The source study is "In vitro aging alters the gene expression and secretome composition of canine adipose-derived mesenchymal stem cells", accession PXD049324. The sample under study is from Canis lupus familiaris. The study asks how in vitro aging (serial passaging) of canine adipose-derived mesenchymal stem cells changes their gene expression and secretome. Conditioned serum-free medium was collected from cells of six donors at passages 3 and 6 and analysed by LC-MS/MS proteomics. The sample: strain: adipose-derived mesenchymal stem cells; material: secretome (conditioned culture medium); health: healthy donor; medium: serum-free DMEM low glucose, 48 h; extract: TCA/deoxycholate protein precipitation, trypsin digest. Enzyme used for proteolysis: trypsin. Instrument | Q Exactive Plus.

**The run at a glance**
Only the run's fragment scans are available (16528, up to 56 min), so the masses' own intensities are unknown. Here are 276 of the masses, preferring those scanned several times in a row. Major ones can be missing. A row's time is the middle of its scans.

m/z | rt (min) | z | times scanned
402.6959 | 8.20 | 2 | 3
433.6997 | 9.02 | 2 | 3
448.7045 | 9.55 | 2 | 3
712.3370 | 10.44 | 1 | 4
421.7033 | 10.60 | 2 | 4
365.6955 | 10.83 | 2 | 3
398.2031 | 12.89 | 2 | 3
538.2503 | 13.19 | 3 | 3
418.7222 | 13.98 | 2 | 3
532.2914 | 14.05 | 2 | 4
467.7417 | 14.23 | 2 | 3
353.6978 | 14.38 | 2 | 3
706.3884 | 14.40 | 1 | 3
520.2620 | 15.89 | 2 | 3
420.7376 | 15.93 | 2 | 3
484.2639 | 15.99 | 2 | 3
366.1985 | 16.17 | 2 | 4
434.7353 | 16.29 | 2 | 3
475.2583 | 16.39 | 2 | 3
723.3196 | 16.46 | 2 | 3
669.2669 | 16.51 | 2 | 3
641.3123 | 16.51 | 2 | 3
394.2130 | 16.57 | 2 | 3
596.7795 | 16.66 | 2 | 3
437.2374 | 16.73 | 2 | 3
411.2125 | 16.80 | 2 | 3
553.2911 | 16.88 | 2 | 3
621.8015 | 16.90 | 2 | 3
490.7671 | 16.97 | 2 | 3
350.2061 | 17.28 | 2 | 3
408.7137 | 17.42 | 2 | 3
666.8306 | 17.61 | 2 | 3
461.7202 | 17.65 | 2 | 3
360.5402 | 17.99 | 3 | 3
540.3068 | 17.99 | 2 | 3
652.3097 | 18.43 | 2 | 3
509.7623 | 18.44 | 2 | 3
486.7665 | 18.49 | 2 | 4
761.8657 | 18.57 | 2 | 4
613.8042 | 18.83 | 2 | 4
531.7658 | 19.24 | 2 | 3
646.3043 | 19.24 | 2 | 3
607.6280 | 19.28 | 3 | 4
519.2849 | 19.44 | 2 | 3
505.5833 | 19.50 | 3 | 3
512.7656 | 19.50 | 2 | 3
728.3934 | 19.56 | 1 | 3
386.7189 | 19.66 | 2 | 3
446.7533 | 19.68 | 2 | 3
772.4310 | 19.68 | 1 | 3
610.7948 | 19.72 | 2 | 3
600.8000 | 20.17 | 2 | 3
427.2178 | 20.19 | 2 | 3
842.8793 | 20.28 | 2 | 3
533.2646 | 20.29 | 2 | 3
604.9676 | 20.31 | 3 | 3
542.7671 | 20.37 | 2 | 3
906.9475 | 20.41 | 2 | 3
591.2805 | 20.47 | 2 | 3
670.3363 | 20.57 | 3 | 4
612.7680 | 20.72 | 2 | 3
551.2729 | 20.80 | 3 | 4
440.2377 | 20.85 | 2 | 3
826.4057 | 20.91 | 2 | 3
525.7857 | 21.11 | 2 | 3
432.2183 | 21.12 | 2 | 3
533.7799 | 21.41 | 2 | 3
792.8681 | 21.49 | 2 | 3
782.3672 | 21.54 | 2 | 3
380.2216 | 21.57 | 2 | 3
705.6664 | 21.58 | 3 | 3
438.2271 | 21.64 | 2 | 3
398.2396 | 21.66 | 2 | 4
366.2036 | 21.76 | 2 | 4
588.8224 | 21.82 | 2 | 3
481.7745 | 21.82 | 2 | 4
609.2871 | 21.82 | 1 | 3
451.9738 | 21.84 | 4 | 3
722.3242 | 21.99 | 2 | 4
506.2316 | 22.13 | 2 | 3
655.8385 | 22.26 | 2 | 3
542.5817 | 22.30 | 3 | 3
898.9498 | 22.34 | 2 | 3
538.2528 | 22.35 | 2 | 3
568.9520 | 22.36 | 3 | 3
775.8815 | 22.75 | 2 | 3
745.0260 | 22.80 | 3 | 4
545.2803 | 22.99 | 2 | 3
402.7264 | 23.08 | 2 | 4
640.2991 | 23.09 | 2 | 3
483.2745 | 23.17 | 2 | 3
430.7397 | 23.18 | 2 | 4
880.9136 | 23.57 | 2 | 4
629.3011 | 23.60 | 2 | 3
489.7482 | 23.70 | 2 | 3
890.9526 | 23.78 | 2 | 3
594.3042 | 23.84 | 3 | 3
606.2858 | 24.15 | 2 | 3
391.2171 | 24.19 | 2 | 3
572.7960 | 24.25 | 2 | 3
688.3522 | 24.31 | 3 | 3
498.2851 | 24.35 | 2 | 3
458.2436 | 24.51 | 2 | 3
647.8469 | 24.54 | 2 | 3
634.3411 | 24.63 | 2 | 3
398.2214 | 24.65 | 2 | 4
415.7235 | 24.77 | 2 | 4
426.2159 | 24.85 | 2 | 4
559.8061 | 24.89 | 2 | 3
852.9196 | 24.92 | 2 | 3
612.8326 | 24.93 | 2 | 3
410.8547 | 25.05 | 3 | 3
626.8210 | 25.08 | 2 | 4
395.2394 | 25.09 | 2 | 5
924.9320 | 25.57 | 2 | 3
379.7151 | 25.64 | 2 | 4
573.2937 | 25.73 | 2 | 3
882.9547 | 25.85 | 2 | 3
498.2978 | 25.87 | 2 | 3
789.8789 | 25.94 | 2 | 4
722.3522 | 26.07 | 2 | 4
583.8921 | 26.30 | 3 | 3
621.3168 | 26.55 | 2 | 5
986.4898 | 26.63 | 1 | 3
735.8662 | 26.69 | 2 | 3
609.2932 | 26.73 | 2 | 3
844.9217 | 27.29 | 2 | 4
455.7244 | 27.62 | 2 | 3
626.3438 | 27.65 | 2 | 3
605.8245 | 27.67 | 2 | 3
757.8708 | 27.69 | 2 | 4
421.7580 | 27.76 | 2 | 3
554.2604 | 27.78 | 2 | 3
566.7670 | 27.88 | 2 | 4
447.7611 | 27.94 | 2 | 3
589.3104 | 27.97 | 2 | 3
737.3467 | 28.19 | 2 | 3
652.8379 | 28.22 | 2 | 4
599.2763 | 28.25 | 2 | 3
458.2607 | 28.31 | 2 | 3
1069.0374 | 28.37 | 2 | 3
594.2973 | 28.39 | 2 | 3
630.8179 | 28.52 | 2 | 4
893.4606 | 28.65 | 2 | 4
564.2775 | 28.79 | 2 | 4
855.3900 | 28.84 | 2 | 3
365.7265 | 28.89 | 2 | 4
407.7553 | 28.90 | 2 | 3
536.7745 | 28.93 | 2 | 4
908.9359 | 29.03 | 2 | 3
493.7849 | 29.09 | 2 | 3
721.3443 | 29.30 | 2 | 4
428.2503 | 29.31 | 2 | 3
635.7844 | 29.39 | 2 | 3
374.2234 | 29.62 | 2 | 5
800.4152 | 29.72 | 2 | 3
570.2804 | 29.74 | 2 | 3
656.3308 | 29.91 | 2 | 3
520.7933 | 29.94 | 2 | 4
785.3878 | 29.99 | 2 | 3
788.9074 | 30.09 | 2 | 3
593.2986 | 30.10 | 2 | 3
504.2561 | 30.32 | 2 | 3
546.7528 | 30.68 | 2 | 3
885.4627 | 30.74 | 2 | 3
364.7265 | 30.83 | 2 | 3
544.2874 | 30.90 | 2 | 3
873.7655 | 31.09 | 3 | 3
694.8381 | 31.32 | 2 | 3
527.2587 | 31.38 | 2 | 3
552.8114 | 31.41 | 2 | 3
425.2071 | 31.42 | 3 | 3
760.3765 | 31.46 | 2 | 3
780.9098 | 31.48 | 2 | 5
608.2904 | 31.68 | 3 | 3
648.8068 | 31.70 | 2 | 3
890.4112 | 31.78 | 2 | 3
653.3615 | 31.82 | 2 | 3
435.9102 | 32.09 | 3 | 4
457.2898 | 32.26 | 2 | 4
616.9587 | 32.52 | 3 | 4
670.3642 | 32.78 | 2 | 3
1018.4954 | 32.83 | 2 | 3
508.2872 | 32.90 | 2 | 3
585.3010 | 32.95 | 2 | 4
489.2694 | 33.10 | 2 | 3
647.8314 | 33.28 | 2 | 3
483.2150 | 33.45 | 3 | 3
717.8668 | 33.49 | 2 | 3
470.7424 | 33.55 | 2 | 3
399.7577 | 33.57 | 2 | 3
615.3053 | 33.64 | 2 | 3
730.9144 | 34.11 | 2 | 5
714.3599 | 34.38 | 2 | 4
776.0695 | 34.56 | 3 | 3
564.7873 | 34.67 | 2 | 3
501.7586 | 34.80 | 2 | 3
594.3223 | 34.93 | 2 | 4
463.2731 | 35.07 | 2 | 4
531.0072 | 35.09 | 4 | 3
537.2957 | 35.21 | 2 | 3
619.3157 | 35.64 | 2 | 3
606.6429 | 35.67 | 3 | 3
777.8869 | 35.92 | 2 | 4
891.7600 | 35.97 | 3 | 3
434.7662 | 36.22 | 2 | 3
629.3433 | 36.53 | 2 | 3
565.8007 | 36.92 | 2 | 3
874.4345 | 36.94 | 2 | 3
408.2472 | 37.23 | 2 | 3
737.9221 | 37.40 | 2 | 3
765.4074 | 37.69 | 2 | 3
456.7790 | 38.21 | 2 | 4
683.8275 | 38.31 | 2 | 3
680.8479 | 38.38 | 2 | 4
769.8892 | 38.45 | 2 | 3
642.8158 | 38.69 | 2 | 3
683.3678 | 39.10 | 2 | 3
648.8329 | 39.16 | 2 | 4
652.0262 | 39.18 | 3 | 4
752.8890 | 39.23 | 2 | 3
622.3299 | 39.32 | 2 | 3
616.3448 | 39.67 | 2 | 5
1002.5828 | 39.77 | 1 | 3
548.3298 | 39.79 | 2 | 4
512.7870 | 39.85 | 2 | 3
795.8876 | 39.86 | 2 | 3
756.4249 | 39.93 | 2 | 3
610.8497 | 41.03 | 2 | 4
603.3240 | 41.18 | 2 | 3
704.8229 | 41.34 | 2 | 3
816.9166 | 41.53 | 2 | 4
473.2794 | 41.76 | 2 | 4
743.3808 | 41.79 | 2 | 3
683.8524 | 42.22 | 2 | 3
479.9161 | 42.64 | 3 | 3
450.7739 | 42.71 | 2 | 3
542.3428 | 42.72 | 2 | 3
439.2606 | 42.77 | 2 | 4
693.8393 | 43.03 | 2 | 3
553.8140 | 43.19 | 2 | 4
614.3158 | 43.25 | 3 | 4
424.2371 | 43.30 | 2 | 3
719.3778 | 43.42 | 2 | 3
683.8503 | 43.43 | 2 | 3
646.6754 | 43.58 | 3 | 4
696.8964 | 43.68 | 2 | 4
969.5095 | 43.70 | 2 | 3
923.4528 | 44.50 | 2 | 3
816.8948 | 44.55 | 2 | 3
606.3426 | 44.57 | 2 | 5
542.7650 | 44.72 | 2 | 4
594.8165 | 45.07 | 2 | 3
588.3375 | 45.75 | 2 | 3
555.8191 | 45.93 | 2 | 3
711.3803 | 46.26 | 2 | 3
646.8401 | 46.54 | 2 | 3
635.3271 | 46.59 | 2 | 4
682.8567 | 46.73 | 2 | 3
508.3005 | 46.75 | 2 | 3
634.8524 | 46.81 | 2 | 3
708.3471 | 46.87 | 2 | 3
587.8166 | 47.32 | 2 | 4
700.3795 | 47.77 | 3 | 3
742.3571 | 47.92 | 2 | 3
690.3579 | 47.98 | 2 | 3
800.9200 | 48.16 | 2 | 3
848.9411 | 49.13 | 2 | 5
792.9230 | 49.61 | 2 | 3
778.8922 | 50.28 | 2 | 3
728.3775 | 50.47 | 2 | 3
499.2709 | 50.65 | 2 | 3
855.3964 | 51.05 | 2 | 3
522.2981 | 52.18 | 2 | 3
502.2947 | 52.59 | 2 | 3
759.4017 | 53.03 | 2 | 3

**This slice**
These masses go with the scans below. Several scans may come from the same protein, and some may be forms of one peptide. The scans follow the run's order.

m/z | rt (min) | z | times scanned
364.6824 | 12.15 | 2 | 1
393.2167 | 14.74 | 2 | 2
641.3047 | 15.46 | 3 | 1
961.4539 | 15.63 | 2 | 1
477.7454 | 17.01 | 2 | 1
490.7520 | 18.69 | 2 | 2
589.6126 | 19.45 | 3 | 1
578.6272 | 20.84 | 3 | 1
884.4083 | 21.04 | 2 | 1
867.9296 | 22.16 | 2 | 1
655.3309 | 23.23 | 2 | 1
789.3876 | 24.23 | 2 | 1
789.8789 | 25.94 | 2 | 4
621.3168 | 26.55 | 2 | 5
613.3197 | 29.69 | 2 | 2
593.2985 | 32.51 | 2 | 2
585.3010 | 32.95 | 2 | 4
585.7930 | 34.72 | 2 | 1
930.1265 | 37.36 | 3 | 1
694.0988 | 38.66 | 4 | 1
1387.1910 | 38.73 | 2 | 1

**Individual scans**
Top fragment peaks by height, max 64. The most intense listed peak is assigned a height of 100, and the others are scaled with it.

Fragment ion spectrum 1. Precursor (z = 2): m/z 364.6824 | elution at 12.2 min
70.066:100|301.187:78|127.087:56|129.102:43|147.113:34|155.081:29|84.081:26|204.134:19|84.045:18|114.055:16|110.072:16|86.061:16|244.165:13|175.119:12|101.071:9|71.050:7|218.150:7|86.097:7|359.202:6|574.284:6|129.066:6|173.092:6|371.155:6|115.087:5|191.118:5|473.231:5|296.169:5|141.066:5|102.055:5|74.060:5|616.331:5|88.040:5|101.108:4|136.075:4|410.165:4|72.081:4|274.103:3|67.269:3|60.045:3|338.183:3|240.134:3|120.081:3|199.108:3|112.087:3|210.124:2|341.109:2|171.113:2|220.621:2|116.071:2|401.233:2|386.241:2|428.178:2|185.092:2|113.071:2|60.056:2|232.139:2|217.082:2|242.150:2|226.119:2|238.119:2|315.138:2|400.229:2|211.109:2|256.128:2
Candidate: GPTGDPGK
Probability: 85%
Could also be: something unlisted, 15%
Explained peaks: 70.066 = immonium P | 74.060 = immonium T | 84.081 = immonium K-NH3 | 88.040 = immonium D | 101.108 = immonium K | 127.087 = a2+ | 129.102 = y1-H2O+ | 147.113 = y1+ | 155.081 = b2+ | 171.113 = int. PT-CO | 199.108 = int. PT | 204.134 = y2+ | 238.119 = b3-H2O+ | 256.128 = b3+ | 274.103 = int. TGD | 301.187 = y3+ | 371.155 = int. PTGD | 410.165 = b5-H2O+ | 428.178 = b5+ | 473.231 = y5+ | 574.284 = y6+

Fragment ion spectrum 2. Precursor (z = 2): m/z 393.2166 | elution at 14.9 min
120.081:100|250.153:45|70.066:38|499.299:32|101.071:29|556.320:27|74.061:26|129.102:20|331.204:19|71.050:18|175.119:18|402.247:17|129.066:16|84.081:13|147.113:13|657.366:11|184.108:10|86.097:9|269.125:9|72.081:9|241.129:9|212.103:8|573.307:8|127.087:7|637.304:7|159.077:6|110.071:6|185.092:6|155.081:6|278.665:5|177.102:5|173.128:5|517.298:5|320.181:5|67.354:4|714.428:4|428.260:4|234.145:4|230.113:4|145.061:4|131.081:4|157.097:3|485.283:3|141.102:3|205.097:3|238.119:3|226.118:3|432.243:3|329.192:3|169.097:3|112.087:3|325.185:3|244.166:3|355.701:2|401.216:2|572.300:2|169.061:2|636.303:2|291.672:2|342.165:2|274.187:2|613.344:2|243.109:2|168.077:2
Candidate: GATGPAGVR
Probability: 99%
Could also be: none in contention
Explained peaks: 70.066 = immonium P | 72.081 = immonium V | 74.061 = immonium T | 101.071 = a2+ | 112.087 = immonium R-NH3 | 127.087 = int. GP-CO | 129.066 = b2+ | 129.102 = int. GV-CO | 131.081 = int. TG-CO | 141.102 = int. PA-CO | 155.081 = int. GP | 157.097 = int. GV | 159.077 = int. TG | 169.097 = int. PA | 175.119 = y1+ | 212.103 = b3-H2O+ | 226.118 = int. GPA | 230.113 = b3+ | 250.153 = y5++ | 269.125 = b4-H2O+ | 274.187 = y2+ | 278.665 = y6++ | 320.181 = y7-H2O++ | 325.185 = int. PAGV | 329.192 = y7++ | 331.204 = y3+ | 355.701 = y8-H2O++ | 402.247 = y4+ | 499.299 = y5+ | 556.320 = y6+ | 657.366 = y7+

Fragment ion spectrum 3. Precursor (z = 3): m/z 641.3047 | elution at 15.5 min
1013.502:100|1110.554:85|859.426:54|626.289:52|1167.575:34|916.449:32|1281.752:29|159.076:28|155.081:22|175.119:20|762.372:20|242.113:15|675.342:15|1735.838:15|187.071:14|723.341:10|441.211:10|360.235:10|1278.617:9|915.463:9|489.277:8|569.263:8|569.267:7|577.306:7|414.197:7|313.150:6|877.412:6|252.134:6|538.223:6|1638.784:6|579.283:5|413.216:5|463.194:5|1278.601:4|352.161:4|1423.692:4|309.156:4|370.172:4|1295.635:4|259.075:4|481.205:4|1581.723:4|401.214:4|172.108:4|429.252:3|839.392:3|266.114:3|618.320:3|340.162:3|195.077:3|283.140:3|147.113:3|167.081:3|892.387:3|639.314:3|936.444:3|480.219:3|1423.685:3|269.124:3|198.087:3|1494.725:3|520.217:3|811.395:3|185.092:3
Candidate: GEPGSAGAQGPPGPSGEEGKR
Probability: 99%
Could also be: none in contention
Explained peaks: 155.081 = int. PG | 159.076 = a2+ | 167.081 = int. PS-H2O | 172.108 = y3-NH3++ | 175.119 = y1+ | 185.092 = int. PS | 187.071 = b2+ | 242.113 = int. PGS | 252.134 = int. GPP | 266.114 = b3-H2O+ | 283.140 = int. QGP | 309.156 = int. GPPG | 313.150 = int. PGSA | 360.235 = y3+ | 370.172 = int. PGSAG | 441.211 = int. PGSAGA | 481.205 = b6-H2O+ | 489.277 = y4+ | 538.223 = b7-H2O+ | 579.283 = y19+++ | 618.320 = y5+ | 639.314 = y13-H2O++ | 675.342 = y6+ | 762.372 = y7+ | 859.426 = y8+ | 892.387 = b11-NH3+ | 916.449 = y9+ | 1013.502 = y10+ | 1110.554 = y11+ | 1167.575 = y12+ | 1278.601 = y13-NH3+ | 1295.635 = y13+ | 1423.692 = y15+ | 1494.725 = y16+ | 1638.784 = y18+ | 1735.838 = y19+

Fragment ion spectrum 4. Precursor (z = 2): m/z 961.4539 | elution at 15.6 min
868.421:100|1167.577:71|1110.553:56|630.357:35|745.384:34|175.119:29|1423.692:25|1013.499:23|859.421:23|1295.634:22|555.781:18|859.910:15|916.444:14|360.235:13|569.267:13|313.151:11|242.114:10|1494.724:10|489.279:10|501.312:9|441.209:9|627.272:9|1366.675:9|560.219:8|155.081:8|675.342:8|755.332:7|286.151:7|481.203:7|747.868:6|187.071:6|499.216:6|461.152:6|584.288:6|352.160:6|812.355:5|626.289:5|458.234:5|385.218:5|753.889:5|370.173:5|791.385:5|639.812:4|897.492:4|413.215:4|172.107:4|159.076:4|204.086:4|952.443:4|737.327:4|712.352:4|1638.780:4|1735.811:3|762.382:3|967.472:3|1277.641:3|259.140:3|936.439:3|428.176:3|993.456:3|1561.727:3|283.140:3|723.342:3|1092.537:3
Same neutral mass as scan 3, at another charge and at about the same time. Shared peaks include that scan's y9+, y10+, y11+, y12+, y13+, y15+, y16+ and y18+.
Candidate: GEPGSAGAQGPPGPSGEEGKR
Probability: 99%
Could also be: none in contention
Explained peaks: 155.081 = int. PG | 159.076 = a2+ | 175.119 = y1+ | 187.071 = b2+ | 242.114 = int. PGS | 283.140 = int. QGP | 313.151 = int. PGSA | 360.235 = y3+ | 370.173 = int. PGSAG | 428.176 = b5+ | 441.209 = int. PGSAGA | 481.203 = b6-H2O+ | 489.279 = y4+ | 499.216 = b6+ | 555.781 = y11++ | 584.288 = y12++ | 627.272 = b8+ | 639.812 = y13-NH3++ | 675.342 = y6+ | 712.352 = y15++ | 737.327 = b9-H2O+ | 747.868 = y16++ | 755.332 = b9+ | 762.382 = y7+ | 791.385 = y17++ | 812.355 = b10+ | 859.421 = y8+ | 859.910 = y19-NH3++ | 868.421 = y19++ | 916.444 = y9+ | 952.443 = precursor-H2O++ | 1013.499 = y10+ | 1092.537 = y11-H2O+ | 1110.553 = y11+ | 1167.577 = y12+ | 1295.634 = y13+ | 1366.675 = y14+ | 1423.692 = y15+ | 1494.724 = y16+ | 1638.780 = y18+

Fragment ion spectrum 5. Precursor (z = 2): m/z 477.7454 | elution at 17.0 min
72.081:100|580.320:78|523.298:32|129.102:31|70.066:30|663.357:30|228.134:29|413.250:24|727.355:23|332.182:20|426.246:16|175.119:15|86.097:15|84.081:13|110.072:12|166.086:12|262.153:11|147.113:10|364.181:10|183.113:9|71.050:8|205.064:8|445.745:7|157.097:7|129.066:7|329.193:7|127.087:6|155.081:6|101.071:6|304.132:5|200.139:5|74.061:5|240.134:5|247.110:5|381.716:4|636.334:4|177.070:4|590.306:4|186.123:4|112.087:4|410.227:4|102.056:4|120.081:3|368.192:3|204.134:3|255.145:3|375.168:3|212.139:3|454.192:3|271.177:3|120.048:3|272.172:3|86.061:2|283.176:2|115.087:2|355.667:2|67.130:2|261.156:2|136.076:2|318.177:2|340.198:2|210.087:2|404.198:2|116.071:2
Candidate: AGVM[Oxidation]GPPGPR
Probability: 99%
Could also be: none in contention
Explained peaks: 70.066 = immonium P | 72.081 = immonium V | 101.071 = a2+ | 112.087 = immonium R-NH3 | 127.087 = int. GP-CO | 129.066 = b2+ | 129.102 = int. GV-CO | 155.081 = int. GP | 157.097 = int. GV | 175.119 = y1+ | 177.070 = int. M[Oxidation]G-CO | 200.139 = a3+ | 205.064 = int. M[Oxidation]G | 228.134 = b3+ | 247.110 = int. VM[Oxidation] | 255.145 = y2-NH3+ | 262.153 = y5++ | 272.172 = y2+ | 304.132 = int. GVM[Oxidation] | 329.193 = y3+ | 332.182 = y7-CH4SO++ | 355.667 = y7-NH3++ | 364.181 = y7++ | 368.192 = b5-CH4SO+ | 375.168 = b4+ | 426.246 = y4+ | 445.745 = precursor-CH4SO++ | 523.298 = y5+ | 580.320 = y6+ | 663.357 = y7-CH4SO+ | 727.355 = y7+

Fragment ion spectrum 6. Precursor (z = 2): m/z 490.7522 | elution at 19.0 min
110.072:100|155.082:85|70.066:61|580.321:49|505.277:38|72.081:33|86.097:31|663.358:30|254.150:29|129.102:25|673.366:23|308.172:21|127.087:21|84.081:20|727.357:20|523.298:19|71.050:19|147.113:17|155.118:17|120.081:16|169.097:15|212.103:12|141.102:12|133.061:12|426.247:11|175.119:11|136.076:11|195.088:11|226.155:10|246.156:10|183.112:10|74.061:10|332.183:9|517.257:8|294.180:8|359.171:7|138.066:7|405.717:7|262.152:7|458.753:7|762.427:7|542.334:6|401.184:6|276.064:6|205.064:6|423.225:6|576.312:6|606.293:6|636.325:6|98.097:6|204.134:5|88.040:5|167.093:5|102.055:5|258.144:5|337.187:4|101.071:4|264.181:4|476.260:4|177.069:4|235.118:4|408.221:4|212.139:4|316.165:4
Relative to scan 5, this peptide measures about 26.01 Da heavier. Recurring here: that scan's y1+, y4+, y5+, y5++, y6+ and y7+. Shifted by that mass: scan 5's b2+ to 155.082, b3+ to 254.150, b4+ to 401.184.
Candidate: [Delta:H(2)C(2)]-AGVM[Oxidation]GPPGPR
Probability: 85%
Could also be: something unlisted, 15%
Explained peaks: 70.066 = immonium P | 72.081 = immonium V | 127.087 = a2+ | 155.082 = b2+ | 175.119 = y1+ | 226.155 = a3+ | 254.150 = b3+ | 262.152 = y5++ | 337.187 = b4-CH4SO+ | 401.184 = b4+ | 426.247 = y4+ | 458.753 = precursor-CH4SO++ | 523.298 = y5+ | 580.321 = y6+ | 663.358 = y7-CH4SO+ | 727.357 = y7+ | 762.427 = y8-CH4SO+

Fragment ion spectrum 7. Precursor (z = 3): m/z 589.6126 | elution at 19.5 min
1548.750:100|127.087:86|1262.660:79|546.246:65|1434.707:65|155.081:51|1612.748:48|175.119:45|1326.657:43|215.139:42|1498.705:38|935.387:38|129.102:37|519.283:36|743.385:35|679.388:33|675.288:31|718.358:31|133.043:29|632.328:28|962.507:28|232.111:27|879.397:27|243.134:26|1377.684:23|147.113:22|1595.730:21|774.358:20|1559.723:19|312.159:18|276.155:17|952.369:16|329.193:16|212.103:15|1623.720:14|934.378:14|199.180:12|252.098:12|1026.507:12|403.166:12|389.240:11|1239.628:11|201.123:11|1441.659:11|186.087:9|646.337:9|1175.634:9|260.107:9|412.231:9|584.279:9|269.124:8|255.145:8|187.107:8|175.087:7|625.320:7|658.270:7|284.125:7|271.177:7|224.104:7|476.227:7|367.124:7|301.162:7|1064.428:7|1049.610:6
Candidate: GPNGDSGRPGEPGLM[Oxidation]GPR
Probability: 99%
Could also be: none in contention
Explained peaks: 127.087 = a2+ | 155.081 = b2+ | 175.119 = y1+ | 252.098 = b3-NH3+ | 255.145 = y2-NH3+ | 269.124 = b3+ | 284.125 = int. PGE | 301.162 = int. SGR | 329.193 = y3+ | 412.231 = y4-CH4SO+ | 476.227 = y4+ | 646.337 = y6+ | 679.388 = y7-CH4SO+ | 743.385 = y7+ | 962.507 = y10-CH4SO+ | 1026.507 = y10+ | 1175.634 = y12-CH4SO+ | 1239.628 = y12+ | 1262.660 = y13-CH4SO+ | 1326.657 = y13+ | 1377.684 = y14-CH4SO+ | 1434.707 = y15-CH4SO+ | 1498.705 = y15+ | 1548.750 = y16-CH4SO+ | 1595.730 = y16-NH3+ | 1612.748 = y16+

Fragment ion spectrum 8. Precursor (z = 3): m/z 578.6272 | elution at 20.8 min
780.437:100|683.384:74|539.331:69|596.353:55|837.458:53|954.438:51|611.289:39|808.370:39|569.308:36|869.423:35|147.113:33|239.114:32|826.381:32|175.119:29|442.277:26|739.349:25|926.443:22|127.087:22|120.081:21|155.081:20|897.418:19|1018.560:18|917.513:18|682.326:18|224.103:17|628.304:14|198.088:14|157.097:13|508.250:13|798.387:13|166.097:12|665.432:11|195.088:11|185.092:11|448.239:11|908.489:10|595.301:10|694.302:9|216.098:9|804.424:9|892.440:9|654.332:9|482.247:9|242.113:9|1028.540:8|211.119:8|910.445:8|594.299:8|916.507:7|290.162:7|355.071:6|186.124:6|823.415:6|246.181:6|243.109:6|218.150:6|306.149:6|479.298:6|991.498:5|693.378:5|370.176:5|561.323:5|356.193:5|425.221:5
Candidate: RGPNGEAGSAGPSGPPGLR
Probability: 99%
Could also be: none in contention
Explained peaks: 127.087 = int. GP-CO | 155.081 = int. GP | 157.097 = int. PS-CO | 175.119 = y1+ | 185.092 = int. PS | 198.088 = int. AGS-H2O | 216.098 = int. AGS | 224.103 = int. GPS-H2O | 242.113 = int. GPS | 306.149 = b6++ | 370.176 = b8++ | 425.221 = b4+ | 442.277 = y4+ | 482.247 = b5+ | 539.331 = y5+ | 596.353 = y6+ | 611.289 = b6+ | 654.332 = a7+ | 682.326 = b7+ | 683.384 = y7+ | 739.349 = b8+ | 780.437 = y8+ | 798.387 = a9+ | 808.370 = b9-H2O+ | 826.381 = b9+ | 837.458 = y9+ | 869.423 = a10+ | 897.418 = b10+ | 908.489 = y10+ | 926.443 = a11+ | 954.438 = b11+
Likely interfering peptide: HTLNQIDSVK, 2+, precursor 577.81. Ions: 147.113 = y1+ | 239.114 = b2+ | 246.181 = y2+ | 448.239 = y4+ | 561.323 = y5+ | 594.299 = b5+ | 916.507 = y8+

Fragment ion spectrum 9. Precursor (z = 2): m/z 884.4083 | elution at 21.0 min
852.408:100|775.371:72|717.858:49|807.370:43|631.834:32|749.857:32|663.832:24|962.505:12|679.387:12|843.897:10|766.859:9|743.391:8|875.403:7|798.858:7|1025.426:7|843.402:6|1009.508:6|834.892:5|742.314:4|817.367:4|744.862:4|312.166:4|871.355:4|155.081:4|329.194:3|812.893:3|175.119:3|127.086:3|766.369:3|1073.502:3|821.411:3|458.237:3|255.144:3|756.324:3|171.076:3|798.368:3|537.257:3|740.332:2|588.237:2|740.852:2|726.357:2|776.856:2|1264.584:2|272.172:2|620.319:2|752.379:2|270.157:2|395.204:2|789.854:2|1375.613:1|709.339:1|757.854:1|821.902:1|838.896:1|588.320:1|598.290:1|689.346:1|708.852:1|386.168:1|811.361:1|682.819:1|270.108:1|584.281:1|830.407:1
Compared with scan 7, this peptide measures about 0.99 Da heavier. The peaks in common include that scan's b2+, y1+, y3+ and y7+. Shifted by that mass: that scan's b3+ to 270.108.
Candidate: GPN[Deamidated]GDSGRPGEP[Oxidation]GLMGPR
Probability: 65%
Could also be: GPN[Deamidated]GDSGRPGEPGLM[Oxidation]GPR, 35%
Explained peaks for the first candidate: 127.086 = a2+ | 155.081 = b2+ | 175.119 = y1+ | 255.144 = y2-NH3+ | 270.108 = b3+ | 272.172 = y2+ | 312.166 = y3-NH3+ | 329.194 = y3+ | 620.319 = y12++ | 663.832 = y13++ | 726.357 = y7-NH3+ | 740.852 = y15-H2O++ | 742.314 = b8+ | 743.391 = y7+ | 749.857 = y15++ | 798.368 = y16-H2O++ | 798.858 = y16-NH3++ | 807.370 = y16++ | 875.403 = precursor-H2O++ | 1025.426 = b11+

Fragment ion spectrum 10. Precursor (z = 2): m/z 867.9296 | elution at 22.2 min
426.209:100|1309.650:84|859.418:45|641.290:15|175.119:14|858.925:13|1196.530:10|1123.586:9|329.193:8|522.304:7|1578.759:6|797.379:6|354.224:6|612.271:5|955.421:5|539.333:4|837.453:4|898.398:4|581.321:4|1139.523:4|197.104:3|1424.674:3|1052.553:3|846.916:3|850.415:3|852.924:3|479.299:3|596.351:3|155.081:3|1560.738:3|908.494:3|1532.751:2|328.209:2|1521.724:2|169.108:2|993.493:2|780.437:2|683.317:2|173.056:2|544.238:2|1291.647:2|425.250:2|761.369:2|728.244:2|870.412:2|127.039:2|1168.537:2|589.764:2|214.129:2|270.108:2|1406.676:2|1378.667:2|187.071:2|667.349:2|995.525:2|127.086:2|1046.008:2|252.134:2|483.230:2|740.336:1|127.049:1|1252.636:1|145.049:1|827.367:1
Against scan 8, the neutral mass is about 0.98 Da heavier. The peaks in common include scan 8's y1+, y5+, y6+, y8+, y9+ and y10+. Moved by the same mass: scan 8's b4+ to 426.209, b5+ to 483.230, b6+ to 612.271, b7+ to 683.317, b8+ to 740.336.
Candidate: RGPN[Deamidated]GEAGSAGPSGPPGLR
Probability: 99%
Could also be: none in contention
Explained peaks: 127.086 = int. GP-CO | 155.081 = int. GP | 173.056 = int. N[Deamidated]G | 175.119 = y1+ | 187.071 = int. GE | 197.104 = b2-NH3+ | 214.129 = b2+ | 252.134 = int. GPP | 270.108 = int. GPN[Deamidated] | 425.250 = y4-NH3+ | 426.209 = b4+ | 483.230 = b5+ | 522.304 = y5-NH3+ | 539.333 = y5+ | 589.764 = b14-H2O++ | 596.351 = y6+ | 612.271 = b6+ | 683.317 = b7+ | 740.336 = b8+ | 761.369 = y17++ | 780.437 = y8+ | 827.367 = b9+ | 837.453 = y9+ | 858.925 = precursor-H2O++ | 859.418 = precursor-NH3++ | 870.412 = a10+ | 898.398 = b10+ | 908.494 = y10+ | 955.421 = b11+ | 995.525 = y11+ | 1052.553 = y12+ | 1123.586 = y13+ | 1168.537 = a14+ | 1196.530 = b14+ | 1252.636 = y14+ | 1291.647 = y15-H2O+ | 1309.650 = y15+ | 1406.676 = y16-H2O+ | 1424.674 = y16+ | 1521.724 = y17+ | 1532.751 = a18+ | 1560.738 = b18+ | 1578.759 = y18+

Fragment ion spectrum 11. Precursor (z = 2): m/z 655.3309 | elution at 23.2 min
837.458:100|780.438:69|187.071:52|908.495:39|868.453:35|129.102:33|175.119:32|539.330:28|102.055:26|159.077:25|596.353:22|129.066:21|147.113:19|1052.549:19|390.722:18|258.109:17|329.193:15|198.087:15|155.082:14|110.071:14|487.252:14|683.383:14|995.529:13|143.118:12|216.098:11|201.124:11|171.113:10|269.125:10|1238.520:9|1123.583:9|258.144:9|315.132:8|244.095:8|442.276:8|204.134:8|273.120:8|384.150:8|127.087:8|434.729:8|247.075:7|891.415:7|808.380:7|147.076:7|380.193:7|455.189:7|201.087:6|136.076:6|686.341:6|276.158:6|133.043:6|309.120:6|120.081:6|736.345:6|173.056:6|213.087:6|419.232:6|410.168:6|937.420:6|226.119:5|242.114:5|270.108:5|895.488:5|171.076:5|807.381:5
Compared with scan 8, this peptide measures about 424.21 Da lighter. Shared peaks include scan 8's y1+, y4+, y5+, y6+, y7+, y8+, y9+ and y10+. Moved by the same mass: that scan's b6+ to 187.071 (b2+ here), b7+ to 258.109 (b3+ here), b8+ to 315.132 (b4+ here).
Candidate: GEAGSAGPSGPPGLR
Probability: 99%
Could also be: none in contention
Explained peaks: 102.055 = immonium E | 127.087 = int. GP-CO | 129.066 = int. AG | 143.118 = int. GL-CO | 155.082 = int. GP | 159.077 = a2+ | 171.113 = int. GL | 175.119 = y1+ | 187.071 = b2+ | 198.087 = int. AGS-H2O | 201.087 = int. EA | 216.098 = int. AGS | 226.119 = int. AGP | 242.114 = int. GPS | 258.109 = b3+ | 273.120 = int. GSAG | 315.132 = b4+ | 384.150 = b5-H2O+ | 390.722 = y8++ | 419.232 = y9++ | 442.276 = y4+ | 455.189 = b6-H2O+ | 539.330 = y5+ | 596.353 = y6+ | 683.383 = y7+ | 780.438 = y8+ | 837.458 = y9+ | 908.495 = y10+ | 995.529 = y11+ | 1052.549 = y12+ | 1123.583 = y13+

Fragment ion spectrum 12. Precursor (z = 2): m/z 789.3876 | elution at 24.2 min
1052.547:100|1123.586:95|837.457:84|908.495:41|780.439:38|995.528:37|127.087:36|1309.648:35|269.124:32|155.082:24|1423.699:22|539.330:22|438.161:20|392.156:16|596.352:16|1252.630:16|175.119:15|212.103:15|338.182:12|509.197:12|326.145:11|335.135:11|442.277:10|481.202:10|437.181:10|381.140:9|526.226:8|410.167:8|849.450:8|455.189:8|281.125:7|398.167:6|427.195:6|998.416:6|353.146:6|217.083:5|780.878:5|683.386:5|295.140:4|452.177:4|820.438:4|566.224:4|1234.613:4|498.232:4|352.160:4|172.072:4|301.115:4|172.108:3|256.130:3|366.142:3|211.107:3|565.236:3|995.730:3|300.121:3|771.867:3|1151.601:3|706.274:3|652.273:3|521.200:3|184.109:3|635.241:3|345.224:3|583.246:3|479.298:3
Relative to scan 8, the neutral mass is about 156.10 Da lighter. Shared peaks include scan 8's y1+, y4+, y5+, y6+, y7+, y8+, y9+ and y10+. Moved by the same mass: scan 8's b4+ to 269.124 (b3+ here), b5+ to 326.145 (b4+ here), b6+ to 455.189 (b5+ here), b7+ to 526.226 (b6+ here), b8+ to 583.246 (b7+ here).
Candidate: GPNGEAGSAGPSGPPGLR
Probability: 99%
Could also be: none in contention
Explained peaks: 127.087 = a2+ | 155.082 = b2+ | 172.072 = int. NG | 175.119 = y1+ | 184.109 = int. PN-CO | 212.103 = int. PN | 269.124 = b3+ | 301.115 = int. NGE | 326.145 = b4+ | 345.224 = y3+ | 398.167 = int. PNGE | 427.195 = a5+ | 437.181 = b5-H2O+ | 438.161 = b5-NH3+ | 442.277 = y4+ | 455.189 = b5+ | 498.232 = a6+ | 509.197 = b6-NH3+ | 526.226 = b6+ | 539.330 = y5+ | 565.236 = b7-H2O+ | 566.224 = b7-NH3+ | 583.246 = b7+ | 596.352 = y6+ | 652.273 = b8-H2O+ | 683.386 = y7+ | 780.439 = y8+ | 780.878 = precursor-NH3++ | 820.438 = y9-NH3+ | 837.457 = y9+ | 908.495 = y10+ | 995.528 = y11+ | 1052.547 = y12+ | 1123.586 = y13+ | 1234.613 = y14-H2O+ | 1252.630 = y14+ | 1309.648 = y15+ | 1423.699 = y16+

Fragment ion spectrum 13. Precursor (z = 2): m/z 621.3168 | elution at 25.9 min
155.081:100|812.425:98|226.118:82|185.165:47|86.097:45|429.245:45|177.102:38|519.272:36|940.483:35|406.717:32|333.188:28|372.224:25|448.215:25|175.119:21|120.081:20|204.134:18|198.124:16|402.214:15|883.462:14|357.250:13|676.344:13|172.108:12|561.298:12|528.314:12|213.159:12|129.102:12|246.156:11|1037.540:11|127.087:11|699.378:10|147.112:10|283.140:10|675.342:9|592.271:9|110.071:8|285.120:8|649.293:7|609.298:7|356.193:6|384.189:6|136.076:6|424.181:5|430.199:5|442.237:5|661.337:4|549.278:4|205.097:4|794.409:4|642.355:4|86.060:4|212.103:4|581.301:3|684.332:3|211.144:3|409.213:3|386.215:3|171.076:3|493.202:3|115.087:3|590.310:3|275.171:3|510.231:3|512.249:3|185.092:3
Candidate: GFPGAP[Oxidation]GNVGPAGK
Probability: 90%
Could also be: none in contention
Explained peaks: 120.081 = immonium F | 127.087 = int. PG-CO | 129.102 = y1-H2O+ | 147.112 = y1+ | 155.081 = int. PG | 171.076 = int. P[Oxidation]G | 177.102 = a2+ | 185.092 = int. AP[Oxidation] | 204.134 = y2+ | 205.097 = b2+ | 226.118 = int. PGA | 275.171 = y3+ | 283.140 = int. GPAG | 285.120 = int. P[Oxidation]GN | 372.224 = y4+ | 384.189 = int. P[Oxidation]GNV | 406.717 = y9++ | 429.245 = y5+ | 442.237 = y10++ | 510.231 = int. PGAP[Oxidation]GN | 519.272 = y12++ | 528.314 = y6+ | 642.355 = y7+ | 699.378 = y8+ | 812.425 = y9+ | 883.462 = y10+ | 940.483 = y11+ | 1037.540 = y12+

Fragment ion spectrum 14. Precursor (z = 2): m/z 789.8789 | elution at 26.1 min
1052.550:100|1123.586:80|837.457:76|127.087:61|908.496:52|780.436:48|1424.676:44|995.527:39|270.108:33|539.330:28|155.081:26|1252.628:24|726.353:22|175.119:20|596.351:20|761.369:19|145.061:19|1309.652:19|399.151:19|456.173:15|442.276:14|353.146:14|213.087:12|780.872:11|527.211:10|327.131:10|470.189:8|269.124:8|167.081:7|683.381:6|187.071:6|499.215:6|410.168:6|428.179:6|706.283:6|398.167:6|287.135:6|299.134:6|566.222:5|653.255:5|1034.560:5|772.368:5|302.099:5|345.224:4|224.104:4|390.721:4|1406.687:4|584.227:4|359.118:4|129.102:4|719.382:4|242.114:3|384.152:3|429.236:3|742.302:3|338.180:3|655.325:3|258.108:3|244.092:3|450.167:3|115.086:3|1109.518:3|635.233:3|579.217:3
Relative to scan 12, this peptide measures about 0.98 Da heavier. The peaks in common include that scan's y8+, y9+, y10+, y11+, y12+, y13+, y14+ and y15+. Shifted by that mass: that scan's b3+ to 270.108, b4+ to 327.131, b5+ to 456.173, b6+ to 527.211, b7+ to 584.227.
Candidate: GPN[Deamidated]GEAGSAGPSGPPGLR
Probability: 99%
Could also be: none in contention
Explained peaks: 127.087 = a2+ | 145.061 = int. GS | 155.081 = b2+ | 175.119 = y1+ | 187.071 = int. GE | 213.087 = int. PN[Deamidated] | 242.114 = a3+ | 258.108 = int. GEA | 270.108 = b3+ | 287.135 = int. AGSA | 299.134 = a4+ | 302.099 = int. N[Deamidated]GE | 327.131 = b4+ | 345.224 = y3+ | 399.151 = int. PN[Deamidated]GE | 428.179 = a5+ | 442.276 = y4+ | 456.173 = b5+ | 470.189 = int. PN[Deamidated]GEA | 499.215 = a6+ | 527.211 = b6+ | 539.330 = y5+ | 566.222 = b7-H2O+ | 584.227 = b7+ | 596.351 = y6+ | 653.255 = b8-H2O+ | 655.325 = y15++ | 683.381 = y7+ | 742.302 = b9+ | 761.369 = y17++ | 780.436 = y8+ | 780.872 = precursor-H2O++ | 837.457 = y9+ | 908.496 = y10+ | 995.527 = y11+ | 1052.550 = y12+ | 1123.586 = y13+ | 1252.628 = y14+ | 1309.652 = y15+ | 1424.676 = y16+

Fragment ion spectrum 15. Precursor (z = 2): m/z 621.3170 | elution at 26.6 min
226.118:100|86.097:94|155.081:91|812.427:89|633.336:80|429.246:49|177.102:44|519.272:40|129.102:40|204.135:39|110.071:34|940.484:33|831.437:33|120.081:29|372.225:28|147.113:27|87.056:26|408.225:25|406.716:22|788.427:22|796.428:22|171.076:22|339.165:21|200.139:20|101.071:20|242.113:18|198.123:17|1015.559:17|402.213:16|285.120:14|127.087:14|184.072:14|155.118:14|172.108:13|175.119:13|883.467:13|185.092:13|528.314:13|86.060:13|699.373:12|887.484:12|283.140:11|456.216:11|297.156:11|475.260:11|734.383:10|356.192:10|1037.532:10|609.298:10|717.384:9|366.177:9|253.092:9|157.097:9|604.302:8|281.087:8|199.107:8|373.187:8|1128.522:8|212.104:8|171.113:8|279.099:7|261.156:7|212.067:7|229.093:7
Same precursor as scan 13. Recurring here: that scan's y6+, y8+, y9+, y9++, y10+, y11+, y12+ and y12++.
Candidate: GFPGAP[Oxidation]GNVGPAGK
Probability: 90%
Could also be: none in contention
Explained peaks: 87.056 = immonium N | 120.081 = immonium F | 129.102 = y1-H2O+ | 147.113 = y1+ | 177.102 = a2+ | 204.135 = y2+ | 226.118 = int. PGA | 242.113 = int. GAP[Oxidation] | 283.140 = int. GPAG | 285.120 = int. P[Oxidation]GN | 339.165 = int. PGAP[Oxidation] | 372.225 = y4+ | 373.187 = int. FPGA | 406.716 = y9++ | 429.246 = y5+ | 519.272 = y12++ | 528.314 = y6+ | 699.373 = y8+ | 812.427 = y9+ | 883.467 = y10+ | 940.484 = y11+ | 1037.532 = y12+

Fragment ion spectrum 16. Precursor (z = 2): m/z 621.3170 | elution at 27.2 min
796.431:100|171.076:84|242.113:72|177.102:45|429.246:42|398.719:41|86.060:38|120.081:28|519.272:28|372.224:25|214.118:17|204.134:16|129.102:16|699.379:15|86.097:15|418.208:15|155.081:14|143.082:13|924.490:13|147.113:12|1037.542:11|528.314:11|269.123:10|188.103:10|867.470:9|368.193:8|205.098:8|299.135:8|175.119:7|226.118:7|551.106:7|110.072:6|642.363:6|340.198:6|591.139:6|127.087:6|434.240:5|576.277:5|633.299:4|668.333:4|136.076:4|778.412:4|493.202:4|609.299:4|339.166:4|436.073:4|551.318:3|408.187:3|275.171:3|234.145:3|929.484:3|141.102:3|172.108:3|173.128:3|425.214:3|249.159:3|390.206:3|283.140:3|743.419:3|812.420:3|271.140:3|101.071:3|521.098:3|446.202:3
Same precursor as scan 15. A modification may sit on another residue here, which would move the fragments between the two sites. Recurring here: that scan's y1+, y2+, y4+, y5+, y6+, y8+, y12+ and y12++.
Candidate: GFP[Oxidation]GAPGNVGPAGK
Probability: 90%
Could also be: none in contention
Explained peaks: 120.081 = immonium F | 127.087 = int. PG-CO | 129.102 = y1-H2O+ | 143.082 = int. P[Oxidation]G-CO | 147.113 = y1+ | 155.081 = int. PG | 171.076 = int. P[Oxidation]G | 177.102 = a2+ | 204.134 = y2+ | 205.098 = b2+ | 214.118 = int. NV | 226.118 = int. GAP | 242.113 = int. P[Oxidation]GA | 269.123 = int. PGN | 271.140 = int. GNV | 275.171 = y3+ | 283.140 = int. GAPG | 339.166 = int. P[Oxidation]GAP | 368.193 = int. PGNV | 372.224 = y4+ | 390.206 = y9-NH3++ | 398.719 = y9++ | 418.208 = a5+ | 425.214 = int. PGNVG | 429.246 = y5+ | 434.240 = y10++ | 446.202 = b5+ | 519.272 = y12++ | 528.314 = y6+ | 642.363 = y7+ | 699.379 = y8+ | 796.431 = y9+ | 867.470 = y10+ | 924.490 = y11+ | 1037.542 = y12+

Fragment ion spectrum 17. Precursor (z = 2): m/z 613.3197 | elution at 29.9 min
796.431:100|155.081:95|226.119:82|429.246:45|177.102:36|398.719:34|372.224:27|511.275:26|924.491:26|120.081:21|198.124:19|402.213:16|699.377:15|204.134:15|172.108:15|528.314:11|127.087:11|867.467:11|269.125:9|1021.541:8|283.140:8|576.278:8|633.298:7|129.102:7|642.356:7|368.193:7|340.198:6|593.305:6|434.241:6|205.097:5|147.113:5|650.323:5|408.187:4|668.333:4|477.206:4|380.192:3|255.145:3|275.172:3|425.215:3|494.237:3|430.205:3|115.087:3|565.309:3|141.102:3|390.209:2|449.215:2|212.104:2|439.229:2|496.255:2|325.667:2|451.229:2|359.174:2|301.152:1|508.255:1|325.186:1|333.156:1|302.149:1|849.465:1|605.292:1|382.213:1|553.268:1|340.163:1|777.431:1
Compared with scan 13, this peptide measures about 15.99 Da lighter. Shared peaks include that scan's y1+, y2+, y3+, y4+, y5+, y6+, y7+ and y8+. Moved by the same mass, divided by the ion's charge: scan 13's y9+ to 796.431, y9++ to 398.719, y10+ to 867.467, y10++ to 434.241, y11+ to 924.491.
Candidate: GFPGAPGNVGPAGK
Probability: 99%
Could also be: none in contention
Explained peaks: 120.081 = immonium F | 127.087 = int. PG-CO | 129.102 = y1-H2O+ | 147.113 = y1+ | 155.081 = int. PG | 177.102 = a2+ | 204.134 = y2+ | 205.097 = b2+ | 226.119 = int. PGA | 269.125 = int. PGN | 275.172 = y3+ | 283.140 = int. GAPG | 302.149 = b3+ | 325.186 = int. VGPA | 340.163 = int. APGN | 359.174 = b4+ | 368.193 = int. PGNV | 372.224 = y4+ | 380.192 = int. PGAPG | 390.209 = y9-NH3++ | 398.719 = y9++ | 402.213 = a5+ | 425.215 = int. PGNVG | 429.246 = y5+ | 430.205 = b5+ | 434.241 = y10++ | 494.237 = int. PGAPGN | 511.275 = y12++ | 528.314 = y6+ | 642.356 = y7+ | 699.377 = y8+ | 796.431 = y9+ | 867.467 = y10+ | 924.491 = y11+ | 1021.541 = y12+

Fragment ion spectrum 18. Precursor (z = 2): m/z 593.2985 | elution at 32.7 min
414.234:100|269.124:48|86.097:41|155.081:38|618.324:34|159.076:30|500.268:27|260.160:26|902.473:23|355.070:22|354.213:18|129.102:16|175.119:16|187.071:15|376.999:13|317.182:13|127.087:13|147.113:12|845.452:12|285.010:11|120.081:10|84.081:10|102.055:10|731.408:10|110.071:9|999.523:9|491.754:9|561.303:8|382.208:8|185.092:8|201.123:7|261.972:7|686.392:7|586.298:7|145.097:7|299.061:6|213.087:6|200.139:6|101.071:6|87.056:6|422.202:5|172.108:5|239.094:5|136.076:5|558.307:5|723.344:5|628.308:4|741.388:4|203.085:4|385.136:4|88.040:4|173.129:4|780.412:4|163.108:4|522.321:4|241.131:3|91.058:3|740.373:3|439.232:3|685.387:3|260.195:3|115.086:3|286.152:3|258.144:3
Candidate: GEPGNIGFPGP[Oxidation]K
Probability: 75%
Could also be: something unlisted, 25%
Explained peaks: 84.081 = immonium K-NH3 | 86.097 = immonium L/I | 87.056 = immonium N | 102.055 = immonium E | 120.081 = immonium F | 127.087 = int. PG-CO | 129.102 = y1-H2O+ | 147.113 = y1+ | 155.081 = int. PG | 159.076 = a2+ | 187.071 = b2+ | 260.160 = y2+ | 269.124 = int. PGN | 317.182 = y3+ | 382.208 = int. PGNI | 414.234 = y4+ | 439.232 = int. PGNIG | 491.754 = y10-NH3++ | 500.268 = y10++ | 561.303 = y5+ | 586.298 = int. PGNIGF | 618.324 = y6+ | 731.408 = y7+ | 845.452 = y8+ | 902.473 = y9+ | 999.523 = y10+

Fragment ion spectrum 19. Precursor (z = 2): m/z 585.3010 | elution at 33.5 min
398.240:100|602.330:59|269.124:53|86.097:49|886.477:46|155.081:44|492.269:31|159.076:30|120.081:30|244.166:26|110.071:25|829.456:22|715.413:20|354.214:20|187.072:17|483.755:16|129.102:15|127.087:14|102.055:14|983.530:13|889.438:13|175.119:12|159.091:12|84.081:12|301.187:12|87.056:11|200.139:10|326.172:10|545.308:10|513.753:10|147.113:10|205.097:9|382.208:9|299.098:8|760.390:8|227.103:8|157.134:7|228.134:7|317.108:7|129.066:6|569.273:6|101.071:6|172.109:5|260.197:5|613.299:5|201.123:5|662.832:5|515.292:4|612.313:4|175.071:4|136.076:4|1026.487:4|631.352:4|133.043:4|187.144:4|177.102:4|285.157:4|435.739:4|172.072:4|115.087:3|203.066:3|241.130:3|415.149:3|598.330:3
Candidate: GEPGNIGFPGPK
Probability: 99%
Could also be: none in contention
Explained peaks: 84.081 = immonium K-NH3 | 86.097 = immonium L/I | 87.056 = immonium N | 102.055 = immonium E | 120.081 = immonium F | 127.087 = int. PG-CO | 129.102 = y1-H2O+ | 147.113 = y1+ | 155.081 = int. PG | 159.076 = a2+ | 172.072 = int. GN | 177.102 = int. GF-CO | 187.072 = b2+ | 200.139 = int. NI-CO | 205.097 = int. GF | 227.103 = int. EP | 228.134 = int. NI | 244.166 = y2+ | 269.124 = int. PGN | 285.157 = int. GNI | 301.187 = y3+ | 382.208 = int. PGNI | 398.240 = y4+ | 483.755 = y10-NH3++ | 492.269 = y10++ | 545.308 = y5+ | 602.330 = y6+ | 715.413 = y7+ | 829.456 = y8+ | 886.477 = y9+ | 983.530 = y10+

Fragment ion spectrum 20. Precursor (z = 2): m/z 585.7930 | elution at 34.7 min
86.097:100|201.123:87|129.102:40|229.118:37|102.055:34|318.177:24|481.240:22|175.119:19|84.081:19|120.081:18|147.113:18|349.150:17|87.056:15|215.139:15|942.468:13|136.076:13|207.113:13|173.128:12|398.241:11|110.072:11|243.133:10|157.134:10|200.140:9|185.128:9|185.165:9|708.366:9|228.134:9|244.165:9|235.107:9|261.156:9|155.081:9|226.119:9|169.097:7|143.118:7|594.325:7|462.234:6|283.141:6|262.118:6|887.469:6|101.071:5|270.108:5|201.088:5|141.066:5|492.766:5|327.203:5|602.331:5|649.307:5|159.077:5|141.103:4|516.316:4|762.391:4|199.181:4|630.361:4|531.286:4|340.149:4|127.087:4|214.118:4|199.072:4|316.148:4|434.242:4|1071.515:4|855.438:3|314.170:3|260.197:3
Relative to scan 19, the neutral mass is about 0.98 Da heavier. Recurring here: scan 19's y1+, y2+, y4+ and y6+. Moved by the same mass, divided by the ion's charge: that scan's y9+ to 887.469, y10++ to 492.766.
Candidate: GEPGN[Deamidated]IGFPGPK
Probability: 70%
Could also be: something unlisted, 30%
Explained peaks: 84.081 = immonium K-NH3 | 86.097 = immonium L/I | 102.055 = immonium E | 120.081 = immonium F | 129.102 = y1-H2O+ | 147.113 = y1+ | 159.077 = a2+ | 244.165 = y2+ | 270.108 = int. PGN[Deamidated] | 398.241 = y4+ | 492.766 = y10++ | 602.331 = y6+ | 887.469 = y9+

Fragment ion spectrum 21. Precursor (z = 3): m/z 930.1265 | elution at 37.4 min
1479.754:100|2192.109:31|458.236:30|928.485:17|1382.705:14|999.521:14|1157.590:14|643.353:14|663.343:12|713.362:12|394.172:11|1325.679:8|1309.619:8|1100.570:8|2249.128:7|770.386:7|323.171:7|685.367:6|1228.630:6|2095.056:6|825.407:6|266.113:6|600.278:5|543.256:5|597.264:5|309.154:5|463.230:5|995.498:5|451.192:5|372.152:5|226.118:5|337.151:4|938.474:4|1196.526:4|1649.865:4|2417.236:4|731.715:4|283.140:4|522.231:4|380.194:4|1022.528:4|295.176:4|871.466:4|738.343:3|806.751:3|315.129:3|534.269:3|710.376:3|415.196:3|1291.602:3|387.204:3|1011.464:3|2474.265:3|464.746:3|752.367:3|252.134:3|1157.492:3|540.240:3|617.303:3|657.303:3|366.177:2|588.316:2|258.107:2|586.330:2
Candidate: GEQGPAGPP[Oxidation]GFQGLPGPAGTAGEVGKPGER
Probability: 70%
Could also be: something unlisted, 30%
Explained peaks: 226.118 = int. GPA | 252.134 = int. PGP | 258.107 = int. EQ | 283.140 = int. QGP | 315.129 = b3+ | 323.171 = int. PAGP | 372.152 = b4+ | 380.194 = int. PGPAG | 415.196 = int. PP[Oxidation]GF | 451.192 = b5-H2O+ | 458.236 = y4+ | 464.746 = y9++ | 522.231 = b6-H2O+ | 540.240 = b6+ | 543.256 = int. PP[Oxidation]GFQ | 586.330 = y5+ | 597.264 = b7+ | 600.278 = int. PP[Oxidation]GFQG | 643.353 = y6+ | 663.343 = y14++ | 871.466 = y8+ | 928.485 = y9+ | 999.521 = y10+ | 1100.570 = y11+ | 1157.590 = y12+ | 1196.526 = b13+ | 1228.630 = y13+ | 1291.602 = b14-H2O+ | 1309.619 = b14+ | 1325.679 = y14+ | 1382.705 = y15+ | 1479.754 = y16+ | 1649.865 = y18+ | 2095.056 = y22+ | 2192.109 = y23+ | 2249.128 = y24+ | 2417.236 = y26+ | 2474.265 = y27+

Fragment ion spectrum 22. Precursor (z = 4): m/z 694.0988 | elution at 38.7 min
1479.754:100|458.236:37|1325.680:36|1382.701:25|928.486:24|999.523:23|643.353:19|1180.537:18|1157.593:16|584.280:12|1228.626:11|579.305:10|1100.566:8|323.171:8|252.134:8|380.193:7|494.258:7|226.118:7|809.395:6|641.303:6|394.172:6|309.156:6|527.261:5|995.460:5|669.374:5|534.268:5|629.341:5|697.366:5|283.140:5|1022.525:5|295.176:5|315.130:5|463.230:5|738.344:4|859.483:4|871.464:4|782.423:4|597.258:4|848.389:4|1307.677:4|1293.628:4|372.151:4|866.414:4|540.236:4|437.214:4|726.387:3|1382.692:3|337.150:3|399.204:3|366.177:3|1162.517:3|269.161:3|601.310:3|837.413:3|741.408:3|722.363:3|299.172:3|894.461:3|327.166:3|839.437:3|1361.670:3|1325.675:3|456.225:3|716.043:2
Candidate: GEQGPAGPPGFQGLPGPAGTAGEVGKPGER isolated at M+1
Probability: 99%
Could also be: none in contention
Explained peaks: 226.118 = int. GPA | 252.134 = int. GPP | 283.140 = int. QGP | 299.172 = int. QGL | 309.156 = int. GPPG | 315.130 = b3+ | 323.171 = int. PAGP | 327.166 = int. PAGT | 372.151 = b4+ | 380.193 = int. PGPAG | 399.204 = int. PPGF | 458.236 = y4+ | 527.261 = int. PPGFQ | 540.236 = b6+ | 579.305 = y12++ | 584.280 = int. PPGFQG | 597.258 = b7+ | 643.353 = y6+ | 848.389 = b10+ | 871.464 = y8+ | 928.486 = y9+ | 995.460 = b11+ | 999.523 = y10+ | 1100.566 = y11+ | 1157.593 = y12+ | 1180.537 = b13+ | 1228.626 = y13+ | 1293.628 = b14+ | 1307.677 = y14-H2O+ | 1325.680 = y14+ | 1382.701 = y15+ | 1479.754 = y16+

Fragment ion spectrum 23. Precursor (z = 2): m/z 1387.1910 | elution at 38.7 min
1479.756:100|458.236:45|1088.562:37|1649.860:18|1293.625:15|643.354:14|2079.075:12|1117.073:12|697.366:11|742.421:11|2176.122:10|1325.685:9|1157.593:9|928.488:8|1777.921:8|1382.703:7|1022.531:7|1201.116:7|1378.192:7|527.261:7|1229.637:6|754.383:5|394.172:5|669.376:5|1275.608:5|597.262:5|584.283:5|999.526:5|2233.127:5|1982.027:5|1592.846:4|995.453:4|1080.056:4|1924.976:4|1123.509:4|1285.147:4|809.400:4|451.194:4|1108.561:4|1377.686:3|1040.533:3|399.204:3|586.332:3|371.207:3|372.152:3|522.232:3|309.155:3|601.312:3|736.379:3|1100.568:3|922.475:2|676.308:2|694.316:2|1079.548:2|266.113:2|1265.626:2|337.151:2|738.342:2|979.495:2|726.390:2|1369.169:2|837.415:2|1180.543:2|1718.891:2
Candidate: GEQGPAGPPGFQGLPGPAGTAGEVGKPGER isolated at M+1
Probability: 99%
Could also be: none in contention
Explained peaks: 309.155 = int. GPPG | 372.152 = b4+ | 399.204 = int. PPGF | 451.194 = b5-H2O+ | 458.236 = y4+ | 522.232 = b6-H2O+ | 527.261 = int. PPGFQ | 584.283 = int. PPGFQG | 586.332 = y5+ | 597.262 = b7+ | 643.354 = y6+ | 676.308 = b8-H2O+ | 694.316 = b8+ | 742.421 = y7+ | 928.488 = y9+ | 995.453 = b11+ | 999.526 = y10+ | 1079.548 = y23-H2O++ | 1080.056 = y23-NH3++ | 1088.562 = y23++ | 1100.568 = y11+ | 1108.561 = y24-NH3++ | 1117.073 = y24++ | 1123.509 = b12+ | 1157.593 = y12+ | 1180.543 = b13+ | 1201.116 = y26++ | 1229.637 = y27++ | 1265.626 = a14+ | 1275.608 = b14-H2O+ | 1285.147 = y28-NH3++ | 1293.625 = b14+ | 1325.685 = y14+ | 1377.686 = precursor-H2O++ | 1378.192 = precursor-H2O++ 13C | 1382.703 = y15+ | 1479.756 = y16+ | 1592.846 = y17+ | 1649.860 = y18+ | 1777.921 = y19+ | 1924.976 = y20+ | 1982.027 = y21+ | 2079.075 = y22+ | 2176.122 = y23+ | 2233.127 = y24+

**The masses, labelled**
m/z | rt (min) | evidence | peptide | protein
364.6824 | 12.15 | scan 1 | GPTGDPGK | COL1A2
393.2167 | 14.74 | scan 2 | GATGPAGVR | COL1A2
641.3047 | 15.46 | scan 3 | GEPGSAGAQGPPGPSGEEGKR | COL1A2
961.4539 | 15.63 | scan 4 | GEPGSAGAQGPPGPSGEEGKR | COL1A2
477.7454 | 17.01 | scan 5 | AGVM[Oxidation]GPPGPR | COL1A2
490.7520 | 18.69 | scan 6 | [Delta:H(2)C(2)]-AGVM[Oxidation]GPPGPR | COL1A2
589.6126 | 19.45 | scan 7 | GPNGDSGRPGEPGLM[Oxidation]GPR | COL1A2
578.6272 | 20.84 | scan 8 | RGPNGEAGSAGPSGPPGLR | COL1A2
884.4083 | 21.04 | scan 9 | GPN[Deamidated]GDSGRPGEP[Oxidation]GLMGPR (site uncertain) | COL1A2
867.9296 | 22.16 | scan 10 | RGPN[Deamidated]GEAGSAGPSGPPGLR | COL1A2
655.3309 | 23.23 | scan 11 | GEAGSAGPSGPPGLR | COL1A2
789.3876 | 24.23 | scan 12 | GPNGEAGSAGPSGPPGLR | COL1A2
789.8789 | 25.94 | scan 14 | GPN[Deamidated]GEAGSAGPSGPPGLR | COL1A2
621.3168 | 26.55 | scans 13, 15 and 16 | GFP[Oxidation]GAPGNVGPAGK | COL1A2
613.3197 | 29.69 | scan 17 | GFPGAPGNVGPAGK | COL1A2
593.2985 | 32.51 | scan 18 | GEPGNIGFPGP[Oxidation]K (uncertain) | COL1A2, if the peptide is right
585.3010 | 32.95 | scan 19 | GEPGNIGFPGPK | COL1A2
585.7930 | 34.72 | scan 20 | GEPGN[Deamidated]IGFPGPK (uncertain) | COL1A2, if the peptide is right
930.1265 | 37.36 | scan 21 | GEQGPAGPP[Oxidation]GFQGLPGPAGTAGEVGKPGER (uncertain) | COL1A2, if the peptide is right
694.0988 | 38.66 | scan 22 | GEQGPAGPPGFQGLPGPAGTAGEVGKPGER isolated at M+1 | COL1A2
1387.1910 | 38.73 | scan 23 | GEQGPAGPPGFQGLPGPAGTAGEVGKPGER isolated at M+1 | COL1A2

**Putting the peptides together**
- Scans 1, 2, 3, 4, 5, 6, 7, 8, 9, 10, 11, 12, 13, 14, 15, 16, 17, 19, 22 and 23: 11 peptides of Collagen alpha-2(I) chain (COL1A2, O46392). These scans cover residues 361-399, 414-464, 487-506 and 544-573 of its 1366 residues. Scans 18, 20 and 21 may belong here too.